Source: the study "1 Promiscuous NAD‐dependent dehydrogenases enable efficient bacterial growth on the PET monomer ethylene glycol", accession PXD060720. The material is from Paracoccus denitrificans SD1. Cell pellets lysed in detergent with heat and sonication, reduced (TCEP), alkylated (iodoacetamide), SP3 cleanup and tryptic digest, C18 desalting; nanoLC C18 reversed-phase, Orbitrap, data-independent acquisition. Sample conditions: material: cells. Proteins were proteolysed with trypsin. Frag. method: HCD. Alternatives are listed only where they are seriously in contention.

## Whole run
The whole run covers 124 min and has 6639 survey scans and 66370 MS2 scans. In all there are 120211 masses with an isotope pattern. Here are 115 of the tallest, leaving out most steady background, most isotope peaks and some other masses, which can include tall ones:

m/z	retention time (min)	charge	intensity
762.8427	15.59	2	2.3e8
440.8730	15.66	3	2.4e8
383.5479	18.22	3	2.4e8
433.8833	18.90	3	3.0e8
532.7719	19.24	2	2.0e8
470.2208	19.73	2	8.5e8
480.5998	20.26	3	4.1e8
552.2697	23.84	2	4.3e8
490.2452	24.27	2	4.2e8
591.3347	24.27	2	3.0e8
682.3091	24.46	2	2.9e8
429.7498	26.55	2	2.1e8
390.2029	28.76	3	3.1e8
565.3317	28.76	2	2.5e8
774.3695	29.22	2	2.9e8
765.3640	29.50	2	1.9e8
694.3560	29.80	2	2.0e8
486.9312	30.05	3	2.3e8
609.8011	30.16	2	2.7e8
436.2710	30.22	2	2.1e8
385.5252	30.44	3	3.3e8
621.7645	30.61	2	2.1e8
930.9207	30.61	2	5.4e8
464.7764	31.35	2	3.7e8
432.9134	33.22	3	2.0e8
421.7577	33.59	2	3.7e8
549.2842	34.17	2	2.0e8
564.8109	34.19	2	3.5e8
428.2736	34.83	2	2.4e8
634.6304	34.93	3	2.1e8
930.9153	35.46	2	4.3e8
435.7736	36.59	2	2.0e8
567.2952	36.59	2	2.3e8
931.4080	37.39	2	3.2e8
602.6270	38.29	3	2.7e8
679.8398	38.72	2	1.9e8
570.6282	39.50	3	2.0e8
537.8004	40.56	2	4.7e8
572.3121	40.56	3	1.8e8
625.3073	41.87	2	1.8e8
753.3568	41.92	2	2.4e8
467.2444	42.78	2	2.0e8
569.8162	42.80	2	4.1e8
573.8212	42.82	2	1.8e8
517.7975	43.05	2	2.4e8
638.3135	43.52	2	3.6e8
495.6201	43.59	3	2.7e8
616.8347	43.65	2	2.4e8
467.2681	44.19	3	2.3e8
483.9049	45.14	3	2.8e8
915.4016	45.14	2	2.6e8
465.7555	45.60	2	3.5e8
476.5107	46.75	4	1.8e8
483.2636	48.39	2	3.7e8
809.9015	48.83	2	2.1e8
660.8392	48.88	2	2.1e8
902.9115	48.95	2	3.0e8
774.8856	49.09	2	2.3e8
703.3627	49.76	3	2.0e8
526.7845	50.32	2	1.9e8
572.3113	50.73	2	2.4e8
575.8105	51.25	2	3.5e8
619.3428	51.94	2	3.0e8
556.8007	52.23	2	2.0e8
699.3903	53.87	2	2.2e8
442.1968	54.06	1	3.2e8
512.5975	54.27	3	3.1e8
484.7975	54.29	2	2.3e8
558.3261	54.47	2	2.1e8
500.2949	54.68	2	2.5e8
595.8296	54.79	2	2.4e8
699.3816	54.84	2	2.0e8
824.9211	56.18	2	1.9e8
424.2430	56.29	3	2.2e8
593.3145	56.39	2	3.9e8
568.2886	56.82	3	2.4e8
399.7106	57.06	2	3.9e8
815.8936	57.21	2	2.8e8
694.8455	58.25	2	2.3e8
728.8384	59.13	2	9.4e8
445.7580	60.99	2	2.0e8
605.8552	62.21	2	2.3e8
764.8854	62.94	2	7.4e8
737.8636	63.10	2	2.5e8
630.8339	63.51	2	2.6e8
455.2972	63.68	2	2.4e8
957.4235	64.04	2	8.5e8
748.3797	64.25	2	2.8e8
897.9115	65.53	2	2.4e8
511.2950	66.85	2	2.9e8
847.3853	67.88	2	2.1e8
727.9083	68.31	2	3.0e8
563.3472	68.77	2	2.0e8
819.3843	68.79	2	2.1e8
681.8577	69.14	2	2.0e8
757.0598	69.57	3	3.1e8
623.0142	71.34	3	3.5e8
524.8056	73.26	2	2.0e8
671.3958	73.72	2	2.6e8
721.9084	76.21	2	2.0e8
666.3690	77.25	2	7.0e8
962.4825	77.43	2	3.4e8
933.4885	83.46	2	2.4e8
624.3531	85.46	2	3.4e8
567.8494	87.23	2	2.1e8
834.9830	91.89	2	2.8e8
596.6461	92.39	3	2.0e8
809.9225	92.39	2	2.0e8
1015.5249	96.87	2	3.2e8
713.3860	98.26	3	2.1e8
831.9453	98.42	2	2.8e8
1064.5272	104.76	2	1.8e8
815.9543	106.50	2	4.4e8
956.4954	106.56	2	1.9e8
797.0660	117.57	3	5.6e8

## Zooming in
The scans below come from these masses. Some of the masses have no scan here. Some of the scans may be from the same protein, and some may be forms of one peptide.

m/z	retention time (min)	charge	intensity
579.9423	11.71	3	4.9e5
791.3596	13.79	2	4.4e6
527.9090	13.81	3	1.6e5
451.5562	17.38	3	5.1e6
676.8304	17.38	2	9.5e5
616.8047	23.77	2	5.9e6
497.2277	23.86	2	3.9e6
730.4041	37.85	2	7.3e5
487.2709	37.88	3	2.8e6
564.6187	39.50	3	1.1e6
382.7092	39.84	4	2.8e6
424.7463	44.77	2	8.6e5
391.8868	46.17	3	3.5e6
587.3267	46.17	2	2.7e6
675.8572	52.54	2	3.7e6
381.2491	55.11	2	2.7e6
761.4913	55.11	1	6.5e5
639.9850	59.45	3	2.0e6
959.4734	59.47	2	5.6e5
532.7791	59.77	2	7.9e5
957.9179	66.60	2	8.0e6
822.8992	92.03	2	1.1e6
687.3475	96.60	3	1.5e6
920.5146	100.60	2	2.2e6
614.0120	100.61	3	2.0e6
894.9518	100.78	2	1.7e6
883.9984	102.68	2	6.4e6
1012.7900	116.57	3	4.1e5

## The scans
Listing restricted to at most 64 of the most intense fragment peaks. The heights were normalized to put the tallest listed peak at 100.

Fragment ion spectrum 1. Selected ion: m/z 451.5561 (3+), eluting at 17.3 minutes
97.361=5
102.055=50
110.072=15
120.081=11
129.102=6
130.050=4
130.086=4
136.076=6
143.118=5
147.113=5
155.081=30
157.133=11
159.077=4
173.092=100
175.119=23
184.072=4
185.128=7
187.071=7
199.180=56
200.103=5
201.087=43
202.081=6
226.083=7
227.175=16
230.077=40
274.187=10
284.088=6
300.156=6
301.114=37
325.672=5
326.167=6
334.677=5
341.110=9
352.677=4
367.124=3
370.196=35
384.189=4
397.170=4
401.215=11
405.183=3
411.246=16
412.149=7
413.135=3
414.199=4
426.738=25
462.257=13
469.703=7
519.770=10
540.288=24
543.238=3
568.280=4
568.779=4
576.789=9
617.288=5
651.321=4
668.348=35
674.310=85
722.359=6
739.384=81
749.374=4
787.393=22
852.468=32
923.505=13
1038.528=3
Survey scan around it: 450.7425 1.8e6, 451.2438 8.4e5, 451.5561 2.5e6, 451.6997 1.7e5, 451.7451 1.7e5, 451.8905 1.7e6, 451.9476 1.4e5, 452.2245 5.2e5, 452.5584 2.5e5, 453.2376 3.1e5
Fragment ions:
175.119  y1 +R
274.187  y2 +V
411.246  y3 +H
540.288  y4 +E
668.348  y5 +Q
334.677  y5++
739.384  y6 +A
370.196  y6++
852.468  y7 +L
426.738  y7++
923.505  y8 +A
462.257  y8++
1038.528  y9 +D
519.770  y9++
576.789  y10++ +N
201.087  b2 +AE
651.321  y5-NH3
325.672  y5-H2O++
326.167  y5-NH3++
722.359  y6-NH3
568.280  y10-NH3++
412.149  b4-H2O
173.092  a2
157.133  int(AL-CO)
159.077  int(DA-CO)
185.128  int(AL)
187.071  int(DA)
200.103  int(AQ)
202.081  int(ND-CO)
230.077  int(ND)
300.156  int(DAL)
301.114  int(NDA)
414.199  int(NDAL)
102.055  immonium E
110.072  immonium H
568.779  y10-NH3++ isotope
Suggested sequence: AENDALAQEHVR
Match confidence: high, 99%
From: Replication protein, putative (Pden_2912, A1B652)

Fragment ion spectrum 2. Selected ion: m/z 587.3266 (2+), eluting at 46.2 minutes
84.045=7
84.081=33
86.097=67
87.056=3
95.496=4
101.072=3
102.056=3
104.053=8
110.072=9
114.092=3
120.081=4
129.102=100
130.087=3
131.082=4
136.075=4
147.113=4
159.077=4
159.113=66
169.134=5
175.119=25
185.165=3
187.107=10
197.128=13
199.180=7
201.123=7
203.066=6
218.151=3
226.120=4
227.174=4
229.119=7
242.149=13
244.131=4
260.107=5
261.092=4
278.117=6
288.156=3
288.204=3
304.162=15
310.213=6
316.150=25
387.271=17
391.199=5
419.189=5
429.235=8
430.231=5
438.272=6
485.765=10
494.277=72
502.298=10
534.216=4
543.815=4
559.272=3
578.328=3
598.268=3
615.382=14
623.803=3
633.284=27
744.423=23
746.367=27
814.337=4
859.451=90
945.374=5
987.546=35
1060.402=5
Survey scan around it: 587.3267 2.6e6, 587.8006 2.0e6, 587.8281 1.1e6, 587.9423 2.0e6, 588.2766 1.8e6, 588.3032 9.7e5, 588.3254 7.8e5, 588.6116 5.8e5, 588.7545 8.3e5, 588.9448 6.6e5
Fragment ions:
175.119  y1 +R
288.204  y2 +L
387.271  y3 +V
502.298  y4 +D
615.382  y5 +L
744.423  y6 +E
859.451  y7 +D
987.546  y8 +K
494.277  y8++
543.815  y9++ +V
187.107  b2 +SV
430.231  b4 +KD
559.272  b5 +E
485.765  y8-NH3++
159.113  a2
578.328  parent-H2O++
201.123  int(LD-CO)
229.119  int(LD)
244.131  int(KD)
84.045  immonium E-H2O
84.081  immonium K-NH3
86.097  immonium L/I
102.056  immonium E
Suggested sequence: SVKDELDVLR
Match confidence: high, 99%
From: Replication protein, putative (Pden_2912, A1B652)
Apparently also in the isolation window: SDILIVDDER/2 at m/z 587.80, with b2 203.066, y2 304.162, b3 316.150, y3 419.189, b4 429.235, y4 534.216, y5 633.284, y6 746.367

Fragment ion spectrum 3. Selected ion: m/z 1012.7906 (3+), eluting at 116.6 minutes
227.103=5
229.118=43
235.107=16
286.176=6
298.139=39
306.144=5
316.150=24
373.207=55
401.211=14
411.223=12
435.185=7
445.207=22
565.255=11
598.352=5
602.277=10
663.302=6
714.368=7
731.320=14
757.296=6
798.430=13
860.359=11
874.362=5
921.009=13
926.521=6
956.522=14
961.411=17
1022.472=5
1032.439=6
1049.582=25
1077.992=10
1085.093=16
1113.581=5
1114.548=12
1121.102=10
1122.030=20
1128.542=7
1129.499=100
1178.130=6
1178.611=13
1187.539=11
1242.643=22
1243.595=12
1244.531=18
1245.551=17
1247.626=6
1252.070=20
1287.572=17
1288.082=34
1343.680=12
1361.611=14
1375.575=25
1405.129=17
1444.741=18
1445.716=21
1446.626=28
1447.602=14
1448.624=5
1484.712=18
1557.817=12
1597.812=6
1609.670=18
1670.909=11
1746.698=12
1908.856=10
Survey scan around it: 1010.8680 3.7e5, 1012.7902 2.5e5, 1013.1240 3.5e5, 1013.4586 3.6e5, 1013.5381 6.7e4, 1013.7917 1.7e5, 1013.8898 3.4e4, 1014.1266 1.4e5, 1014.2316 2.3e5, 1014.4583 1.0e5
Fragment ions:
373.207  y3 +PEK
602.277  y5 +ND
731.320  y6 +E
860.359  y7 +E
961.411  y8 +T
1032.439  y9 +A
1129.499  y10 +P
565.255  y10++
1244.531  y11 +D
1375.575  y12 +M
1446.626  y13 +A
1609.670  y14 +Y
1022.472  y18++
1122.030  y20++ +AQ
1187.539  y21++ +M
1252.070  y22++ +E
1287.572  y23++ +A
229.118  b2 +DI
316.150  b3 +S
663.302  b6 +FAE
1077.992  y19-NH3++
298.139  b3-H2O
445.207  b4-H2O
227.103  int(PE)
235.107  int(SF)
306.144  int(SFA)
435.185  int(SFAE)
1288.082  y23++ isotope
Suggested sequence: DISFAEMAQLALHYAMDPATEENDPEK
Match confidence: high, 99%
From: Replication protein, putative (Pden_2912, A1B652)

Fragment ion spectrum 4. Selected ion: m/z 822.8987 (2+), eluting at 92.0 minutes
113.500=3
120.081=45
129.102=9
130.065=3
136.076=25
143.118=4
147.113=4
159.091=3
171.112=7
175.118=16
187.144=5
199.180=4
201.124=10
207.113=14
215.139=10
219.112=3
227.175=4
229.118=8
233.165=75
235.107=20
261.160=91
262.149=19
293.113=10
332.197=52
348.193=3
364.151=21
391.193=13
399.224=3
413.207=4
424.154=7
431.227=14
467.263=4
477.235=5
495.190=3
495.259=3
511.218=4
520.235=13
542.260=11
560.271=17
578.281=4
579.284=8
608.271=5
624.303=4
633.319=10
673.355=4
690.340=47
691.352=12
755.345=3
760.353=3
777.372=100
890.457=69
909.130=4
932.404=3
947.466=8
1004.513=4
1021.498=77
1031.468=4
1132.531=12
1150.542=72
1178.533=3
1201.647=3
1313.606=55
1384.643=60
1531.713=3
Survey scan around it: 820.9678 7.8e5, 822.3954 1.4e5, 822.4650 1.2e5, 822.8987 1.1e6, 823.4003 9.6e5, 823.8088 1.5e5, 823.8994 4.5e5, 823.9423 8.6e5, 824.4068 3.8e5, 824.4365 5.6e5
Fragment ions:
175.118  y1 +R
262.149  y2 +S
391.193  y3 +E
520.235  y4 +E
633.319  y5 +L
690.340  y6 +G
777.372  y7 +S
890.457  y8 +L
1021.498  y9 +M
1150.542  y10 +E
1313.606  y11 +Y
1384.643  y12 +A
1531.713  y13 +F
261.160  b2 +LF
332.197  b3 +A
495.259  b4 +Y
624.303  b5 +E
755.345  b6 +M
760.353  y7-NH3
1132.531  y10-H2O
233.165  a2
467.263  a4
143.118  int(GL-CO)
171.112  int(GL)
201.124  int(LS)
207.113  int(AY-CO)
219.112  int(FA)
235.107  int(AY)
293.113  int(YE)
364.151  int(AYE)
424.154  int(YEM)
495.190  int(AYEM)
511.218  int(FAYE)
120.081  immonium F
136.076  immonium Y
Suggested sequence: LFAYEMLSGLEESR
Match confidence: high, 99%
From: Transcriptional regulator, TetR family (Pden_1121, A1B135)

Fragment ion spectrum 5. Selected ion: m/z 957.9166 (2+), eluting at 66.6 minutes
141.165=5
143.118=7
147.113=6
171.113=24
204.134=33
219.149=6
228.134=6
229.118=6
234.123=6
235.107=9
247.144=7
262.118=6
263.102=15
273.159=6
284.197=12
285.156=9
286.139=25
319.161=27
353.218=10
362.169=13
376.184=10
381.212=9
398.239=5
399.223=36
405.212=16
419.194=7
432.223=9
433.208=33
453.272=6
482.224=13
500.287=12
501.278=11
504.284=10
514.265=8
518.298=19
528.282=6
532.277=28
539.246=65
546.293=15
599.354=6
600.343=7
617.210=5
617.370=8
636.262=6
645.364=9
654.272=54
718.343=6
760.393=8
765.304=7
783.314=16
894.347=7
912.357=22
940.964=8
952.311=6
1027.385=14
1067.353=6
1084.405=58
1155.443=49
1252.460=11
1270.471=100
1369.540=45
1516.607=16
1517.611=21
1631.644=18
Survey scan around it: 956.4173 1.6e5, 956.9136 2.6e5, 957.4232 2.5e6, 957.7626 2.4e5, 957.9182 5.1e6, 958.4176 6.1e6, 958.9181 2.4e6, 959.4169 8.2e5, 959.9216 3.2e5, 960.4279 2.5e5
Fragment ions: nothing assigned
Suggested sequence: no reliable match
Seems to contain ions of: IGLNFVDAGDEEDGYDGK/2 at m/z 957.42, with y1 147.113, b2 171.113, y2 204.134, b3 284.197, y3 319.161, b4 398.239, y4 482.224, y5 539.246, y6 654.272, y7 783.314, y8 912.357, y9 1027.385, y10 1084.405, y11 1155.443, y12 1270.471, y13 1369.540, y14 1516.607

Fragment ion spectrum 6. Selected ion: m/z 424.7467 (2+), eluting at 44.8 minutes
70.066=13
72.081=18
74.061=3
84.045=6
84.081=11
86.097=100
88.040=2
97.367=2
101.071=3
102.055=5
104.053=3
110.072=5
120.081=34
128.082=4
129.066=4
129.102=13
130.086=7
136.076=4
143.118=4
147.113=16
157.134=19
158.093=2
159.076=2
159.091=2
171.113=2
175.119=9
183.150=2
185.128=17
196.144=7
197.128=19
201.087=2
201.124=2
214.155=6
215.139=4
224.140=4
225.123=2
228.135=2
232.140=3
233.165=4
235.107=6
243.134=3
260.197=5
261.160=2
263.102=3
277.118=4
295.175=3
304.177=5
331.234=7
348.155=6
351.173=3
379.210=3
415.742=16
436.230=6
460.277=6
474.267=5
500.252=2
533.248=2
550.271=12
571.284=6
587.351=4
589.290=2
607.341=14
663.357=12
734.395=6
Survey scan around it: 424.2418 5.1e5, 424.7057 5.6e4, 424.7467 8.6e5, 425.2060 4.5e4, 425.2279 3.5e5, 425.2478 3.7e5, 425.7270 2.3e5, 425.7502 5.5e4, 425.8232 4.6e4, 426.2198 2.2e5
Fragment ions:
147.113  y1 +K
260.197  y2 +L
331.234  y3 +A
460.277  y4 +E
607.341  y5 +F
304.177  y5++
129.102  y1-H2O
130.086  y1-NH3
224.140  b2-H2O
225.123  b2-NH3
500.252  b4-H2O
571.284  b5-H2O
101.071  a1
214.155  a2
415.742  parent-H2O++
157.134  int(AL-CO)
185.128  int(AL)
201.087  int(EA)
233.165  int(IF-CO)
261.160  int(IF)
277.118  int(FE)
348.155  int(FEA)
84.045  immonium E-H2O
84.081  immonium K-NH3
86.097  immonium L/I
102.055  immonium E
120.081  immonium F
Suggested sequence: QIFEALK
Match confidence: high, 99%
From: Transcriptional regulator, TetR family (Pden_1121, A1B135)

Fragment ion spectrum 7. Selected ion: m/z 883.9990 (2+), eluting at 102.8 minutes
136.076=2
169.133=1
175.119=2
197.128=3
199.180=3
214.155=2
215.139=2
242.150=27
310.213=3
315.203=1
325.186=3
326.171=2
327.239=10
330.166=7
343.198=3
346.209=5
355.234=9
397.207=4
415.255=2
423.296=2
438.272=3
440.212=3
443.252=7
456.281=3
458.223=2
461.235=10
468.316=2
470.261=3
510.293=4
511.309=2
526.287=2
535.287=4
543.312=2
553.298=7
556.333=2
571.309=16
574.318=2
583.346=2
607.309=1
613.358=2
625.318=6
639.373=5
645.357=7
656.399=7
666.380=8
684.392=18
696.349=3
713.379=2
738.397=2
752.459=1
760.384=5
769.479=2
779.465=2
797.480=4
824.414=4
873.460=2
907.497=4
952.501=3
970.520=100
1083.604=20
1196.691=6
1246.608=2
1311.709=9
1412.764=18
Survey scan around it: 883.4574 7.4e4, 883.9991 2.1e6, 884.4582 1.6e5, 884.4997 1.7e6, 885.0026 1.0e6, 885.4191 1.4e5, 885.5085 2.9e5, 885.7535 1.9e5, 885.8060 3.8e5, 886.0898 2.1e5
Fragment ions:
346.209  y3 +AQK
461.235  y4 +D
574.318  y5 +I
645.357  y6 +A
760.384  y7 +D
873.460  y8 +L
970.520  y9 +P
1083.604  y10 +I
1196.691  y11 +L
1311.709  y12 +D
1412.764  y13 +T
242.150  b3 +AGL
355.234  b4 +I
456.281  b5 +T
571.309  b6 +D
684.392  b7 +L
797.480  b8 +I
952.501  y9-H2O
438.272  b5-H2O
553.298  b6-H2O
666.380  b7-H2O
779.465  b8-H2O
214.155  a3
327.239  a4
543.312  a6
656.399  a7
769.479  a8
197.128  int(IT-H2O)
215.139  int(IT)
326.171  int(PLD)
330.166  int(ITD)
397.207  int(PLDA)
443.252  int(LITD)
510.293  int(PLDAI)
625.318  int(PLDAID)
Suggested sequence: AGLITDLIPLDAIDAQK
Match confidence: high, 99%
From: Replication protein, putative (Pden_2912, A1B652)

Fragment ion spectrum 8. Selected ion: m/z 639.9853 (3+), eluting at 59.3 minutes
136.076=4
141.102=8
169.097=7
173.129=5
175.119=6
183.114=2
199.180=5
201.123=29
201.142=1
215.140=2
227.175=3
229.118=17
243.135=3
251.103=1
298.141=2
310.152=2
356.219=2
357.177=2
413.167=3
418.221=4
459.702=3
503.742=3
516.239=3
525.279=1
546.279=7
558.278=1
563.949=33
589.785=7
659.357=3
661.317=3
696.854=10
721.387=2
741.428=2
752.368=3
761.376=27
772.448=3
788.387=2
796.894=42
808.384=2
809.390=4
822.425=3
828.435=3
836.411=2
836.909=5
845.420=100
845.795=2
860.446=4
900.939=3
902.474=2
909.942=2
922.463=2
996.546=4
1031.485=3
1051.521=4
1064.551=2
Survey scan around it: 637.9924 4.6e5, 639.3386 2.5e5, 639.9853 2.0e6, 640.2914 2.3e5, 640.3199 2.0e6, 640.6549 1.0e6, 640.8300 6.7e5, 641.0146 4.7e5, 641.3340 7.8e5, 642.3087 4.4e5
Fragment ions:
175.119  y1 +R
418.221  y3 +GW
546.279  y4 +Q
659.357  y5 +I
772.448  y6 +L
1064.551  y8 +YE
696.854  y11++ +DGR
761.376  y12++ +E
796.894  y13++ +A
845.420  y14++ +P
563.949  y14+++
909.942  y15++ +E
229.118  b2 +VE
752.368  y12-H2O++
788.387  y13-NH3++
836.411  y14-H2O++
836.909  y14-NH3++
900.939  y15-H2O++
201.123  a2
141.102  int(PA-CO)
169.097  int(PA)
199.180  int(LI-CO)
215.140  int(EL-CO)
227.175  int(LI)
243.135  int(EL)
298.141  int(EPA)
356.219  int(ELI)
413.167  int(PAED)
136.076  immonium Y
Suggested sequence: VEPAEDGRYELIQGWR
Match confidence: high, 99%
From: Replication protein, putative (Pden_2912, A1B652)

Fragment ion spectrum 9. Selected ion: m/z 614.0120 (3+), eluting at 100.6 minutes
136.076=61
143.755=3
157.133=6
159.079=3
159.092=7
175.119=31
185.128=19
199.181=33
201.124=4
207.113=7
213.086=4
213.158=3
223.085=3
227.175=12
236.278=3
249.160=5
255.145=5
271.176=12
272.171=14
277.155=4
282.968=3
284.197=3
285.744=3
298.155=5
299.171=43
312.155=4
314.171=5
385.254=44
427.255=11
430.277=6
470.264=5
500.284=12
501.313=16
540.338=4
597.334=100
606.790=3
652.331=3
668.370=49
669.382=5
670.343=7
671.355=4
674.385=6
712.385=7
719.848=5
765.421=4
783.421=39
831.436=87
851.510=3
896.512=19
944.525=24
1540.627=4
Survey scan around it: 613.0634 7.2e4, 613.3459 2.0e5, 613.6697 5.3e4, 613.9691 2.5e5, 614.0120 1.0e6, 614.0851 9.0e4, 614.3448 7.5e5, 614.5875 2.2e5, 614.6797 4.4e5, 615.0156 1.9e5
Fragment ions:
175.119  y1 +R
272.171  y2 +P
385.254  y3 +I
500.284  y4 +D
597.334  y5 +P
299.171  y5++
668.370  y6 +A
831.436  y7 +Y
944.525  y8 +L
227.175  b2 +LI
427.255  b4 +EA
540.338  b5 +L
712.385  b7 +GD
783.421  b8 +A
896.512  b9 +L
255.145  y2-NH3
765.421  b8-H2O
199.181  a2
157.133  int(AL-CO)
185.128  int(AL)
213.086  int(PD)
249.160  int(LY-CO)
277.155  int(LY)
314.171  int(IEA)
136.076  immonium Y
Suggested sequence: LIEALGDALLYAPDIPR
Match confidence: high, 99%
From: Replication protein, putative (Pden_2912, A1B652)

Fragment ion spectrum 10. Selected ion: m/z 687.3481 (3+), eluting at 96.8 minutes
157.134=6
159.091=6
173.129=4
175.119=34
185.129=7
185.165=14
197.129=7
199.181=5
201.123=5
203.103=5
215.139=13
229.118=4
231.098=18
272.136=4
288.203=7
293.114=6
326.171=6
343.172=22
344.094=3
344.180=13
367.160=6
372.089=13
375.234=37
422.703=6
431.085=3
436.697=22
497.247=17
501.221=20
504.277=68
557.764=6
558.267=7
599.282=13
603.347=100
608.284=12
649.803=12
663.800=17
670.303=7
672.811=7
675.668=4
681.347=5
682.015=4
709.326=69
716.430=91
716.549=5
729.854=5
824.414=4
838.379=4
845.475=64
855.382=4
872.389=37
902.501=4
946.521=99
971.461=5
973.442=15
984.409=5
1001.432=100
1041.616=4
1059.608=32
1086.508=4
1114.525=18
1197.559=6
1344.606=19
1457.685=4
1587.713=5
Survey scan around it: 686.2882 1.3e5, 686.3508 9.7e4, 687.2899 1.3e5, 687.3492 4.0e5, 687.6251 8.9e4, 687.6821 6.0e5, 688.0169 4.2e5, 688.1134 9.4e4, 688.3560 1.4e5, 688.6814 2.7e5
Fragment ions:
175.119  y1 +R
288.203  y2 +I
375.234  y3 +S
504.277  y4 +E
603.347  y5 +V
716.430  y6 +L
845.475  y7 +E
946.521  y8 +T
1059.608  y9 +L
272.136  b2 +DR
343.172  b3 +A
497.247  b5 +PG
709.326  b7 +PD
872.389  b8 +Y
436.697  b8++
1001.432  b9 +E
501.221  b9++
1114.525  b10 +L
557.764  b10++
608.284  b11++ +T
1344.606  b12 +E
672.811  b12++
1457.685  b13 +L
984.409  b9-NH3
1197.559  b11-H2O
599.282  b11-H2O++
663.800  b12-H2O++
973.442  a9
681.347  parent-H2O+++
173.129  int(SI-CO)
197.129  int(LT-H2O)
201.123  int(SI)
203.103  int(TE-CO)
215.139  int(LT)
229.118  int(VE)
231.098  int(TE)
293.114  int(YE)
326.171  int(ELT-H2O)
344.180  int(ELT)
367.160  int(PGPD)
558.267  b10++ isotope
Suggested sequence: DRAPGPDYELTELVESIR
Match confidence: high, 99%
From: Replication protein, putative (Pden_2912, A1B652)

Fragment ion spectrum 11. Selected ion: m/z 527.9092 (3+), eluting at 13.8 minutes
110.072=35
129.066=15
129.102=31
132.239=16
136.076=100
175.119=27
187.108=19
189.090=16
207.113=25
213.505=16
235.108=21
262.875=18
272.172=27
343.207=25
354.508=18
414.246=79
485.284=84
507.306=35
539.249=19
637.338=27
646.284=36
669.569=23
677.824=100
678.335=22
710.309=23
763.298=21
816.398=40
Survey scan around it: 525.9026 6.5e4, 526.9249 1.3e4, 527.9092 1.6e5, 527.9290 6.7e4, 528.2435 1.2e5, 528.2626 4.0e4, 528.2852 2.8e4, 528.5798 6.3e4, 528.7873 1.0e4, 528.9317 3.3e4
Fragment ions:
175.119  y1 +R
272.172  y2 +P
343.207  y3 +A
414.246  y4 +A
485.284  y5 +A
235.108  b2 +YA
207.113  a2
129.066  int(AG)
136.076  immonium Y
Suggested sequence: YAGQGSDTESTAAAPR
Match confidence: fairly high, 90%
From: Replication protein, putative (Pden_2912, A1B652)

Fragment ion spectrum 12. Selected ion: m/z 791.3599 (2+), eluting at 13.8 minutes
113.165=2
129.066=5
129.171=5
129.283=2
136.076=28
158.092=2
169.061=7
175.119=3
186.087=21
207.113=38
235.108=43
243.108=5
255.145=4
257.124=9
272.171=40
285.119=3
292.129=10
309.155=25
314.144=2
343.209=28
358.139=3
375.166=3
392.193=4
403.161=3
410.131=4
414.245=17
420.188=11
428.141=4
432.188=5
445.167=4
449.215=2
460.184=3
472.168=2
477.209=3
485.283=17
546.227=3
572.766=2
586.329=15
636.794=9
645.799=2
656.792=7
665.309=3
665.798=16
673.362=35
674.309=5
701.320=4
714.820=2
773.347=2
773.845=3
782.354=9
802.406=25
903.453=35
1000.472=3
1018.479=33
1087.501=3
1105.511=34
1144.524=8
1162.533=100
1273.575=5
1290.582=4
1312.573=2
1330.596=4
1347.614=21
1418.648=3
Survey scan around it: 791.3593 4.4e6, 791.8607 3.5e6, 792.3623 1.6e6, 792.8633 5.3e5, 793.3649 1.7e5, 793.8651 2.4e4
The same neutral mass as scan 11, at another charge and at about the same time. Recurring here: that scan's b2, y1, y2, y3, y4 and y5.
Fragment ions:
175.119  y1 +R
272.171  y2 +P
343.209  y3 +A
414.245  y4 +A
485.283  y5 +A
586.329  y6 +T
673.362  y7 +S
802.406  y8 +E
903.453  y9 +T
1018.479  y10 +D
1105.511  y11 +S
1162.533  y12 +G
1290.582  y13 +Q
645.799  y13++
1347.614  y14 +G
674.309  y14++
1418.648  y15 +A
235.108  b2 +YA
292.129  b3 +G
420.188  b4 +Q
477.209  b5 +G
158.092  y1-NH3
255.145  y2-NH3
1000.472  y10-H2O
1087.501  y11-H2O
1144.524  y12-H2O
572.766  y12-H2O++
1273.575  y13-NH3
636.794  y13-H2O++
1330.596  y14-NH3
665.309  y14-H2O++
665.798  y14-NH3++
701.320  y15-NH3++
403.161  b4-NH3
460.184  b5-NH3
546.227  b6-H2O
207.113  a2
392.193  a4
449.215  a5
782.354  parent-H2O++
129.066  int(AG)
186.087  int(GQ)
243.108  int(GQG)
257.124  int(AGQ)
314.144  int(AGQG)
136.076  immonium Y
Suggested sequence: YAGQGSDTESTAAAPR
Match confidence: high, 99%
From: Replication protein, putative (Pden_2912, A1B652)

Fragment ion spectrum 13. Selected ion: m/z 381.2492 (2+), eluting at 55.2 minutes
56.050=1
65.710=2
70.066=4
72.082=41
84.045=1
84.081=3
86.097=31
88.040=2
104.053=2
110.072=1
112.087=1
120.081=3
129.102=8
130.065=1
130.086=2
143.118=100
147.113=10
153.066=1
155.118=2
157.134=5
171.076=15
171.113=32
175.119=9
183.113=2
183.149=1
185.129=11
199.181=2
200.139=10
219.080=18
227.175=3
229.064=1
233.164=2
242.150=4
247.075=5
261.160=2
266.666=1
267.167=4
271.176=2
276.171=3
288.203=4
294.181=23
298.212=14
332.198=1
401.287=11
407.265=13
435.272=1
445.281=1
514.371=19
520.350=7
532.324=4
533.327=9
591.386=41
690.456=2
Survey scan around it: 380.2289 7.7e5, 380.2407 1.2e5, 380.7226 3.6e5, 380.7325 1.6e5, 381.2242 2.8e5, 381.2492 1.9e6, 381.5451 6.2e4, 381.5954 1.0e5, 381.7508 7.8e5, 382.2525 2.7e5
Fragment ions:
147.113  y1 +K
294.181  y2 +F
407.265  y3 +L
520.350  y4 +I
591.386  y5 +A
690.456  y6 +V
171.113  b2 +AV
242.150  b3 +A
129.102  y1-H2O
130.086  y1-NH3
276.171  y2-H2O
143.118  a2
157.134  int(AI-CO)
185.129  int(AI)
199.181  int(IL-CO)
227.175  int(IL)
233.164  int(LF-CO)
261.160  int(LF)
298.212  int(AIL)
445.281  int(AILF)
72.082  immonium V
84.081  immonium K-NH3
86.097  immonium L/I
120.081  immonium F
Suggested sequence: AVAILFK
Match confidence: high, 99%
From: Replication protein, putative (Pden_2912, A1B652)

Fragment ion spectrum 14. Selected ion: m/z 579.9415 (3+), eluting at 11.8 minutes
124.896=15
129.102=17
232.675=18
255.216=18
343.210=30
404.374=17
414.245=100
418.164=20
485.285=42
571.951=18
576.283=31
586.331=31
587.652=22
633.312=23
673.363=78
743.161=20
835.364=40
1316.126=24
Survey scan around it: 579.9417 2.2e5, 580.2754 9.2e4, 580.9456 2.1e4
Compared with scan 11, this peptide measures about 156.10 Da heavier. Shared peaks include scan 11's y3, y4 and y5.
Fragment ions:
343.210  y3 +APR
414.245  y4 +A
485.285  y5 +A
586.331  y6 +T
673.363  y7 +S
576.283  b5
633.312  b6 +G
835.364  b8 +SD
Suggested sequence: RYAGQGSDTESTAAAPR
Match confidence: high, 99%
From: Replication protein, putative (Pden_2912, A1B652)

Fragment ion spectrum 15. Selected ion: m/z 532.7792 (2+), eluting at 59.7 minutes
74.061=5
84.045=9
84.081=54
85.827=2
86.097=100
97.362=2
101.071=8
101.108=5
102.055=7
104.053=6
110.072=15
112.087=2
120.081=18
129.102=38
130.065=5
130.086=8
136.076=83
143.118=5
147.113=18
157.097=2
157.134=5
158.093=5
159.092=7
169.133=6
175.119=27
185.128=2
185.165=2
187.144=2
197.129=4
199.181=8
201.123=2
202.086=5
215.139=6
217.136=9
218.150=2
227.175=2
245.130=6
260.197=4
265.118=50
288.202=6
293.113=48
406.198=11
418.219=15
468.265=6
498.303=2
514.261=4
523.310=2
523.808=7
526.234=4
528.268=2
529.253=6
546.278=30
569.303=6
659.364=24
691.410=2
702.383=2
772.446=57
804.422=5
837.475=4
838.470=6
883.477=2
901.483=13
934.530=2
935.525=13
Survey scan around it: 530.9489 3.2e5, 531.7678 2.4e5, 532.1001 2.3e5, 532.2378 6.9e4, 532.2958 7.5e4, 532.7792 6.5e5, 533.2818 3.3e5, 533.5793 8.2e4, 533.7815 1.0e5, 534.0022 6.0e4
Compared with scan 8, the neutral mass is about 853.39 Da lighter. Recurring here: scan 8's y1, y3, y4, y5 and y6.
Fragment ions:
175.119  y1 +R
418.219  y3 +GW
546.278  y4 +Q
659.364  y5 +I
772.446  y6 +L
901.483  y7 +E
293.113  b2 +YE
406.198  b3 +L
158.093  y1-NH3
528.268  y4-H2O
529.253  y4-NH3
883.477  y7-H2O
265.118  a2
199.181  int(LI-CO)
227.175  int(LI)
84.045  immonium E-H2O
86.097  immonium L/I
101.071  immonium Q
102.055  immonium E
112.087  immonium R-NH3
136.076  immonium Y
159.092  immonium W
Suggested sequence: YELIQGWR
Match confidence: high, 99%
From: Replication protein, putative (Pden_2912, A1B652)

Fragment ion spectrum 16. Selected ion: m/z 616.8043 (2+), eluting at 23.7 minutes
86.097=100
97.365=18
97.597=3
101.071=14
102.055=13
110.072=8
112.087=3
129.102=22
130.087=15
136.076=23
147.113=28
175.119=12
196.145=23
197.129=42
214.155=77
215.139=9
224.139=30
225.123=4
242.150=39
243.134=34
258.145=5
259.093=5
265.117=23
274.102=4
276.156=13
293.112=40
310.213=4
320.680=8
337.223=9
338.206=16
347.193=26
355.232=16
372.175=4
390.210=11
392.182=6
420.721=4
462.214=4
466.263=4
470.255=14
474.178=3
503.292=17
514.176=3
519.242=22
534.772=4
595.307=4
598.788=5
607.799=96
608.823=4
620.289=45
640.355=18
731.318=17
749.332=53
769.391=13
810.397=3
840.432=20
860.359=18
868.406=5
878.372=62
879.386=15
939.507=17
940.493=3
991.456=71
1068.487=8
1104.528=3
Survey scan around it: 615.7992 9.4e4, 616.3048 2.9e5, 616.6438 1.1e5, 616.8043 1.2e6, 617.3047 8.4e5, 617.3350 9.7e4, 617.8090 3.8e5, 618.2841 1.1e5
Fragment ions:
147.113  y1 +K
276.156  y2 +E
347.193  y3 +A
462.214  y4 +D
519.242  y5 +G
620.289  y6 +T
749.332  y7 +E
878.372  y8 +E
991.456  y9 +L
242.150  b2 +QL
355.232  b3 +L
129.102  y1-H2O
130.087  y1-NH3
258.145  y2-H2O
731.318  y7-H2O
860.359  y8-H2O
224.139  b2-H2O
225.123  b2-NH3
337.223  b3-H2O
338.206  b3-NH3
466.263  b4-H2O
595.307  b5-H2O
868.406  b8-H2O
1068.487  b10-H2O
101.071  a1
214.155  a2
607.799  parent-H2O++
215.139  int(LE-CO)
243.134  int(LE)
259.093  int(EE)
274.102  int(TGD)
372.175  int(LEE)
86.097  immonium L/I
102.055  immonium E
Suggested sequence: QLLEETGDAEK
Match confidence: high, 99%
From: Replication protein, putative (Pden_2912, A1B652)
Apparently also in the isolation window: YEVAEHLASGR/2 at m/z 616.30, with y1 175.119, b2 293.112, y4 390.210, b3 392.182, y5 503.292, y6 640.355, y7 769.391, y8 840.432

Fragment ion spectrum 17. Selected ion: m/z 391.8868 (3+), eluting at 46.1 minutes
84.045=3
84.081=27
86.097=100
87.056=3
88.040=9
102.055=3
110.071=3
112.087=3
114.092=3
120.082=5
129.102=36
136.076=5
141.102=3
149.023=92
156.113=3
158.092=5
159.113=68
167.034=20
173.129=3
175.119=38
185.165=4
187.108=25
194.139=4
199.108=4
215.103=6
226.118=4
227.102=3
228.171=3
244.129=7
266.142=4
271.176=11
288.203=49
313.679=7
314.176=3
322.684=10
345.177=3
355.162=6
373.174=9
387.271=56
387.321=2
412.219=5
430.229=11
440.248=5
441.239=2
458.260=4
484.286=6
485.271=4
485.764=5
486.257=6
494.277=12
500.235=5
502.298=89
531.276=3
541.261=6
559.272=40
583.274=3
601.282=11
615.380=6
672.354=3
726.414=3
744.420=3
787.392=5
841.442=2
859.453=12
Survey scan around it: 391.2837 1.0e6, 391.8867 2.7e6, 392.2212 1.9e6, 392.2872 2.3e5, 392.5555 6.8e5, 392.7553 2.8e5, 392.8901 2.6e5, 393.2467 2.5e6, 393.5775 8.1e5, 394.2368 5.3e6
The same neutral mass as scan 2, at another charge and at about the same time. The peaks in common include that scan's y1, y2, y3, y4, y5, y6, y7 and y8++.
Fragment ions:
175.119  y1 +R
288.203  y2 +L
387.271  y3 +V
194.139  y3++
502.298  y4 +D
615.380  y5 +L
744.420  y6 +E
859.453  y7 +D
494.277  y8++ +K
187.108  b2 +SV
430.229  b4 +KD
559.272  b5 +E
672.354  b6 +L
158.092  y1-NH3
271.176  y2-NH3
484.286  y4-H2O
485.271  y4-NH3
726.414  y6-H2O
841.442  y7-H2O
485.764  y8-NH3++
412.219  b4-H2O
541.261  b5-H2O
159.113  a2
531.276  a5
215.103  int(DV)
228.171  int(VK)
244.129  int(KD)
355.162  int(KDE-H2O)
373.174  int(KDE)
486.257  int(KDEL)
84.045  immonium E-H2O
84.081  immonium K-NH3
86.097  immonium L/I
88.040  immonium D
102.055  immonium E
112.087  immonium R-NH3
Suggested sequence: SVKDELDVLR
Match confidence: high, 99%
From: Replication protein, putative (Pden_2912, A1B652)

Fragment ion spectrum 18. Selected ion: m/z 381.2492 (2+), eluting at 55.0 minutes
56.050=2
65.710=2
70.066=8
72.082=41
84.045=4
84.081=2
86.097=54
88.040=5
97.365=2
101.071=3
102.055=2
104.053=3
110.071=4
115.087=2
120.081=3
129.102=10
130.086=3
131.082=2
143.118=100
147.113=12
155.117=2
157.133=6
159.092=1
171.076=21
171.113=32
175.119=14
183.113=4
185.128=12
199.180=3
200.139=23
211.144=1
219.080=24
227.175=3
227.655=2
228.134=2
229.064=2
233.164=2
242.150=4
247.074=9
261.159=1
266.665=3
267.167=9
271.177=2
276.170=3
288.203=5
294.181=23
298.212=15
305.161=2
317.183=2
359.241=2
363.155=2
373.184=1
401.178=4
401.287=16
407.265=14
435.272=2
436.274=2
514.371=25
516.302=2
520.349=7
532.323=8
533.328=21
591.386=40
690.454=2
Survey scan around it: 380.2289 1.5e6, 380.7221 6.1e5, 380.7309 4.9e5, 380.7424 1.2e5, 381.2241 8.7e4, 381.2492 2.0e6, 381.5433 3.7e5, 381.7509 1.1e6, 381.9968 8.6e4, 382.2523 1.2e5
The same precursor as scan 13 and at about the same time. The peaks in common include that scan's b2, b3, y1, y2, y3, y4, y5 and y6.
Fragment ions:
147.113  y1 +K
294.181  y2 +F
407.265  y3 +L
520.349  y4 +I
591.386  y5 +A
690.454  y6 +V
171.113  b2 +AV
242.150  b3 +A
129.102  y1-H2O
130.086  y1-NH3
276.170  y2-H2O
143.118  a2
157.133  int(AI-CO)
185.128  int(AI)
199.180  int(IL-CO)
227.175  int(IL)
233.164  int(LF-CO)
261.159  int(LF)
298.212  int(AIL)
72.082  immonium V
84.081  immonium K-NH3
86.097  immonium L/I
120.081  immonium F
Suggested sequence: AVAILFK
Match confidence: high, 99%
From: Replication protein, putative (Pden_2912, A1B652)

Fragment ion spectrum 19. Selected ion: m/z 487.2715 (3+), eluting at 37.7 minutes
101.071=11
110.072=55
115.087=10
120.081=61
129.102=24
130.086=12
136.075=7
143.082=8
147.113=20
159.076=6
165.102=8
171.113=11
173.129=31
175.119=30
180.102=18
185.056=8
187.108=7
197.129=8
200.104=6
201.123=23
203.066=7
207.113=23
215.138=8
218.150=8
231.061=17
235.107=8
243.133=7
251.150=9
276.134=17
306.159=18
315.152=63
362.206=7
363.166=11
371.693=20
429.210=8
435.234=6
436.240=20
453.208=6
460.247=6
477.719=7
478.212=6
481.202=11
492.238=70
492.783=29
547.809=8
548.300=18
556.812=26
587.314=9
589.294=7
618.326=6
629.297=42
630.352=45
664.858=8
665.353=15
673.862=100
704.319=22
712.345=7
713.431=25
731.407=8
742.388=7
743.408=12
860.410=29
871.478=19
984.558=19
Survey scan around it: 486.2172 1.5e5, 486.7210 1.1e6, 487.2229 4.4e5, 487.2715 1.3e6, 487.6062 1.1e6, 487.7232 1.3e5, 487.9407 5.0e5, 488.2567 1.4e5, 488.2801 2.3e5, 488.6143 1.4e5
Fragment ions:
147.113  y1 +K
218.150  y2 +A
362.206  y4 +GS
587.314  y6 +PQ
871.478  y8 +QR
436.240  y8++
984.558  y9 +I
492.783  y9++
556.812  y10++ +Q
630.352  y11++ +F
673.862  y12++ +S
201.123  b2 +IS
129.102  y1-H2O
130.086  y1-NH3
547.809  y10-H2O++
548.300  y10-NH3++
664.858  y12-H2O++
665.353  y12-NH3++
173.129  a2
159.076  int(SA)
207.113  int(SF-CO)
235.107  int(SF)
276.134  int(FQ)
363.166  int(SFQ)
101.071  immonium Q
120.081  immonium F
Suggested sequence: ISFQIQRPQGSAK
Match confidence: high, 99%
From: Replication protein, putative (Pden_2912, A1B652)

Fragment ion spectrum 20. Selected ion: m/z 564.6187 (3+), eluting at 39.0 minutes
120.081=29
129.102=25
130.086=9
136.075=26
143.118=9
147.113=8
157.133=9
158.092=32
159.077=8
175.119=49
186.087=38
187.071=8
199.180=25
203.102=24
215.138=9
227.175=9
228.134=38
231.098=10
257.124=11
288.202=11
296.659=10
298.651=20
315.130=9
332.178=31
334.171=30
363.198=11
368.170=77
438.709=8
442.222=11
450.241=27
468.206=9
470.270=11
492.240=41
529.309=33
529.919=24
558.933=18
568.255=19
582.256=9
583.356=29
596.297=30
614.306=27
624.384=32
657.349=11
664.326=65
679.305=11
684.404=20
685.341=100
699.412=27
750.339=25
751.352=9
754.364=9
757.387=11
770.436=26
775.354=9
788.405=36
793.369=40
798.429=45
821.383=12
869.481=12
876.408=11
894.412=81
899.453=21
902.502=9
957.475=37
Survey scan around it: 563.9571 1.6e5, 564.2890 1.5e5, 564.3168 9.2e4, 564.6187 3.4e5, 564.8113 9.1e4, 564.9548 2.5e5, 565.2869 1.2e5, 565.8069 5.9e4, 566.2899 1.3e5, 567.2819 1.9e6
Fragment ions:
175.119  y1 +R
363.198  y3 +ST
492.240  y4 +E
664.326  y6 +TA
793.369  y7 +E
894.412  y8 +T
442.222  b4
614.306  b6 +AT
685.341  b7 +A
798.429  b8 +I
450.241  b9++ +T
158.092  y1-NH3
775.354  y7-H2O
876.408  y8-H2O
438.709  y8-H2O++
596.297  b6-H2O
298.651  b6-H2O++
334.171  b7-H2O++
657.349  a7
770.436  a8
203.102  int(TE-CO)
215.138  int(IT)
231.098  int(TE)
Suggested sequence: RGPMATAITETAESTR
Match confidence: high, 99%
From: Replication protein, putative (Pden_2912, A1B652)

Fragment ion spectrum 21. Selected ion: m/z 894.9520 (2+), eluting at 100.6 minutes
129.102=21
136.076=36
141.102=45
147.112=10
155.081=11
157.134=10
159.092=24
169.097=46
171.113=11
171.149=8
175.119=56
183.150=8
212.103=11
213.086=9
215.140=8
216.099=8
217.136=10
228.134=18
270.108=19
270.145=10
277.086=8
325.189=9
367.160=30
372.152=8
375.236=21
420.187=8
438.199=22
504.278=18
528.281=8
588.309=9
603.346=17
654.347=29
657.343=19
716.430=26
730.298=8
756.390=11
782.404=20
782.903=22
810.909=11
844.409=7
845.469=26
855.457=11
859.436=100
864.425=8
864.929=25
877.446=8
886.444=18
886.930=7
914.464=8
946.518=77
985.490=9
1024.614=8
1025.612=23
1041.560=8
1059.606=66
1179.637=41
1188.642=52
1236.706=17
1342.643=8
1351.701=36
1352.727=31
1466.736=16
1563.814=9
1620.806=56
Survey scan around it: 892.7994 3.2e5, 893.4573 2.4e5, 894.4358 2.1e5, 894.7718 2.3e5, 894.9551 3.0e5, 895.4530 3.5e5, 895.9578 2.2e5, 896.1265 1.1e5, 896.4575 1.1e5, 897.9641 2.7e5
Relative to scan 10, this peptide measures about 271.13 Da lighter. Recurring here: scan 10's y1, y3, y4, y5, y6, y7, y8 and y9. Shifted by that mass: scan 10's b7 to 438.199 (b5 here), b9 to 730.298 (b7 here).
Fragment ions:
175.119  y1 +R
375.236  y3 +SI
504.278  y4 +E
603.346  y5 +V
716.430  y6 +L
845.469  y7 +E
946.518  y8 +T
1059.606  y9 +L
1188.642  y10 +E
1351.701  y11 +Y
1466.736  y12 +D
782.404  y13++ +P
1620.806  y14 +G
810.909  y14++
859.436  y15++ +P
169.097  b2 +AP
438.199  b5 +GPD
730.298  b7 +YE
420.187  b5-H2O
141.102  a2
886.444  parent-NH3++
155.081  int(PG)
213.086  int(PD)
215.140  int(LT)
270.108  int(GPD)
367.160  int(PGPD)
136.076  immonium Y
782.903  y13++ isotope
Suggested sequence: APGPDYELTELVESIR
Match confidence: high, 99%
From: Replication protein, putative (Pden_2912, A1B652)

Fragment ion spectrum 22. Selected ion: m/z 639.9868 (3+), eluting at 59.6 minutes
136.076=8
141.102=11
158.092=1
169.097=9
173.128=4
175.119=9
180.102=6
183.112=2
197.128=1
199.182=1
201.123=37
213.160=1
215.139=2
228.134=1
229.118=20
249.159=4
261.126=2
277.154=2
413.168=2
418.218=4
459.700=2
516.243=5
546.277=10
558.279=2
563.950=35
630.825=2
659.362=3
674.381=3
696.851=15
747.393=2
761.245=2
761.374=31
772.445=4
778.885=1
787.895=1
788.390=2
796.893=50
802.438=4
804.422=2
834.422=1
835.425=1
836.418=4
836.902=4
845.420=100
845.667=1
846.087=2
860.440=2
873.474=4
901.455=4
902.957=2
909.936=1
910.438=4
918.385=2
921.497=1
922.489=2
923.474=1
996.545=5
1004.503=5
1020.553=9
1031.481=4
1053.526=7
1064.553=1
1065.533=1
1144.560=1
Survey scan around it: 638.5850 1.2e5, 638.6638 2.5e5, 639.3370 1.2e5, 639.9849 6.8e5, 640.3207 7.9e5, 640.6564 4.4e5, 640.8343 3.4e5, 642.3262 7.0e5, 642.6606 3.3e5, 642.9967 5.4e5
Same precursor as scan 8 and at about the same time. Recurring here: that scan's y6, y8, y11++, y12++, y13++, y14++, y14+++ and y15++.
Fragment ions:
175.119  y1 +R
418.218  y3 +GW
546.277  y4 +Q
659.362  y5 +I
772.445  y6 +L
1064.553  y8 +YE
696.851  y11++ +DGR
761.374  y12++ +E
796.893  y13++ +A
845.420  y14++ +P
563.950  y14+++
909.936  y15++ +E
229.118  b2 +VE
158.092  y1-NH3
630.825  y10-NH3++
787.895  y13-H2O++
836.418  y14-H2O++
836.902  y14-NH3++
201.123  a2
141.102  int(PA-CO)
169.097  int(PA)
413.168  int(PAED)
136.076  immonium Y
788.390  y13-H2O++ isotope
Suggested sequence: VEPAEDGRYELIQGWR
Match confidence: high, 99%
From: Replication protein, putative (Pden_2912, A1B652)

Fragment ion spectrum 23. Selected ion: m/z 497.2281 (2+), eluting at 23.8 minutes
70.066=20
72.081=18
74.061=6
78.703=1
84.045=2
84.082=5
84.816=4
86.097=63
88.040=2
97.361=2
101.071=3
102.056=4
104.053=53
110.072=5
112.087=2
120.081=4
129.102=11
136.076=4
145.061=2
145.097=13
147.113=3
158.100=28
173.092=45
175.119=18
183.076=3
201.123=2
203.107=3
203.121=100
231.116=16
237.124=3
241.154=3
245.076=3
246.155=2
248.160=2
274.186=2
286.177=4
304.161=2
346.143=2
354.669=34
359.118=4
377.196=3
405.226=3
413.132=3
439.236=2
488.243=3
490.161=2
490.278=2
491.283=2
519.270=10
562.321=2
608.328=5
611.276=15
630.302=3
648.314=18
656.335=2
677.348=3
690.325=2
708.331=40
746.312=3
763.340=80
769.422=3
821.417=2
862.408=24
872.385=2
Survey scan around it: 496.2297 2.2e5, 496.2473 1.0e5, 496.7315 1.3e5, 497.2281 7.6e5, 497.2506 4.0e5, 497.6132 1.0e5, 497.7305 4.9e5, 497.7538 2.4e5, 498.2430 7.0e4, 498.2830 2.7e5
Fragment ions:
175.119  y1 +R
274.186  y2 +V
405.226  y3 +M
519.270  y4 +N
648.314  y5 +E
763.340  y6 +D
862.408  y7 +V
231.116  b2 +MV
346.143  b3 +D
630.302  y5-H2O
746.312  y6-NH3
203.121  a2
245.076  int(DE)
359.118  int(DEN)
490.161  int(DENM)
72.081  immonium V
84.045  immonium E-H2O
88.040  immonium D
102.056  immonium E
104.053  immonium M
112.087  immonium R-NH3
Suggested sequence: MVDENMVR
Match confidence: high, 99%
From: Replication protein, putative (Pden_2912, A1B652)
Apparently also in the isolation window: TALPDGTYR/2 at m/z 497.25, with b2 173.092, b3 286.177, y5 611.276, y6 708.331, y7 821.417

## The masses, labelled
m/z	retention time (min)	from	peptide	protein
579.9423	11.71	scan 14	RYAGQGSDTESTAAAPR	Replication protein, putative (A1B652)
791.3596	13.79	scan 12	YAGQGSDTESTAAAPR	Replication protein, putative (A1B652)
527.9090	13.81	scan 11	YAGQGSDTESTAAAPR	Replication protein, putative (A1B652)
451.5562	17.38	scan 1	AENDALAQEHVR	Replication protein, putative (A1B652)
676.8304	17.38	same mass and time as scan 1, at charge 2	AENDALAQEHVR	Replication protein, putative (A1B652)
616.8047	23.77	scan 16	QLLEETGDAEK	Replication protein, putative (A1B652)
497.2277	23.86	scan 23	MVDENMVR	Replication protein, putative (A1B652)
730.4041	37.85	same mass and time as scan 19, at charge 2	ISFQIQRPQGSAK	Replication protein, putative (A1B652)
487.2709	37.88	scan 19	ISFQIQRPQGSAK	Replication protein, putative (A1B652)
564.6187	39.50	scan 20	RGPMATAITETAESTR	Replication protein, putative (A1B652)
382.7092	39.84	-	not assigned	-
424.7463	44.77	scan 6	QIFEALK	Transcriptional regulator, TetR family (A1B135)
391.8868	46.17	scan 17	SVKDELDVLR	Replication protein, putative (A1B652)
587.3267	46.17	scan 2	SVKDELDVLR	Replication protein, putative (A1B652)
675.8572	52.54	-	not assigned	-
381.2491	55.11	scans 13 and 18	AVAILFK	Replication protein, putative (A1B652)
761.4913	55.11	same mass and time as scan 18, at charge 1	AVAILFK	Replication protein, putative (A1B652)
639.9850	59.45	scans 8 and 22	VEPAEDGRYELIQGWR	Replication protein, putative (A1B652)
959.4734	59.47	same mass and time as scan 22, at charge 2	VEPAEDGRYELIQGWR	Replication protein, putative (A1B652)
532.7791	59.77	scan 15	YELIQGWR	Replication protein, putative (A1B652)
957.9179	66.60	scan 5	not assigned	-
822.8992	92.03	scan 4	LFAYEMLSGLEESR	Transcriptional regulator, TetR family (A1B135)
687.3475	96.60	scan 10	DRAPGPDYELTELVESIR	Replication protein, putative (A1B652)
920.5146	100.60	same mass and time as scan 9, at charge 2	LIEALGDALLYAPDIPR	Replication protein, putative (A1B652)
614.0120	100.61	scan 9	LIEALGDALLYAPDIPR	Replication protein, putative (A1B652)
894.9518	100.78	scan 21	APGPDYELTELVESIR	Replication protein, putative (A1B652)
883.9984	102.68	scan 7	AGLITDLIPLDAIDAQK	Replication protein, putative (A1B652)
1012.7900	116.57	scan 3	DISFAEMAQLALHYAMDPATEENDPEK	Replication protein, putative (A1B652)

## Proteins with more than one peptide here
- Scans 1, 2, 3, 7, 8, 9, 10, 11, 12, 13, 14, 15, 16, 17, 18, 19, 20, 21, 22 and 23: 16 peptides of Replication protein, putative (Pden_2912, A1B652). These scans cover residues 35-50, 61-72, 76-92, 96-113, 123-138, 145-155, 177-184, 186-219, 235-251, 282-308 and 321-333 of its 369 residues.
- Scans 4 and 6: 2 peptides of Transcriptional regulator, TetR family (Pden_1121, A1B135). These scans cover residues 125-138 and 140-146 of its 221 residues.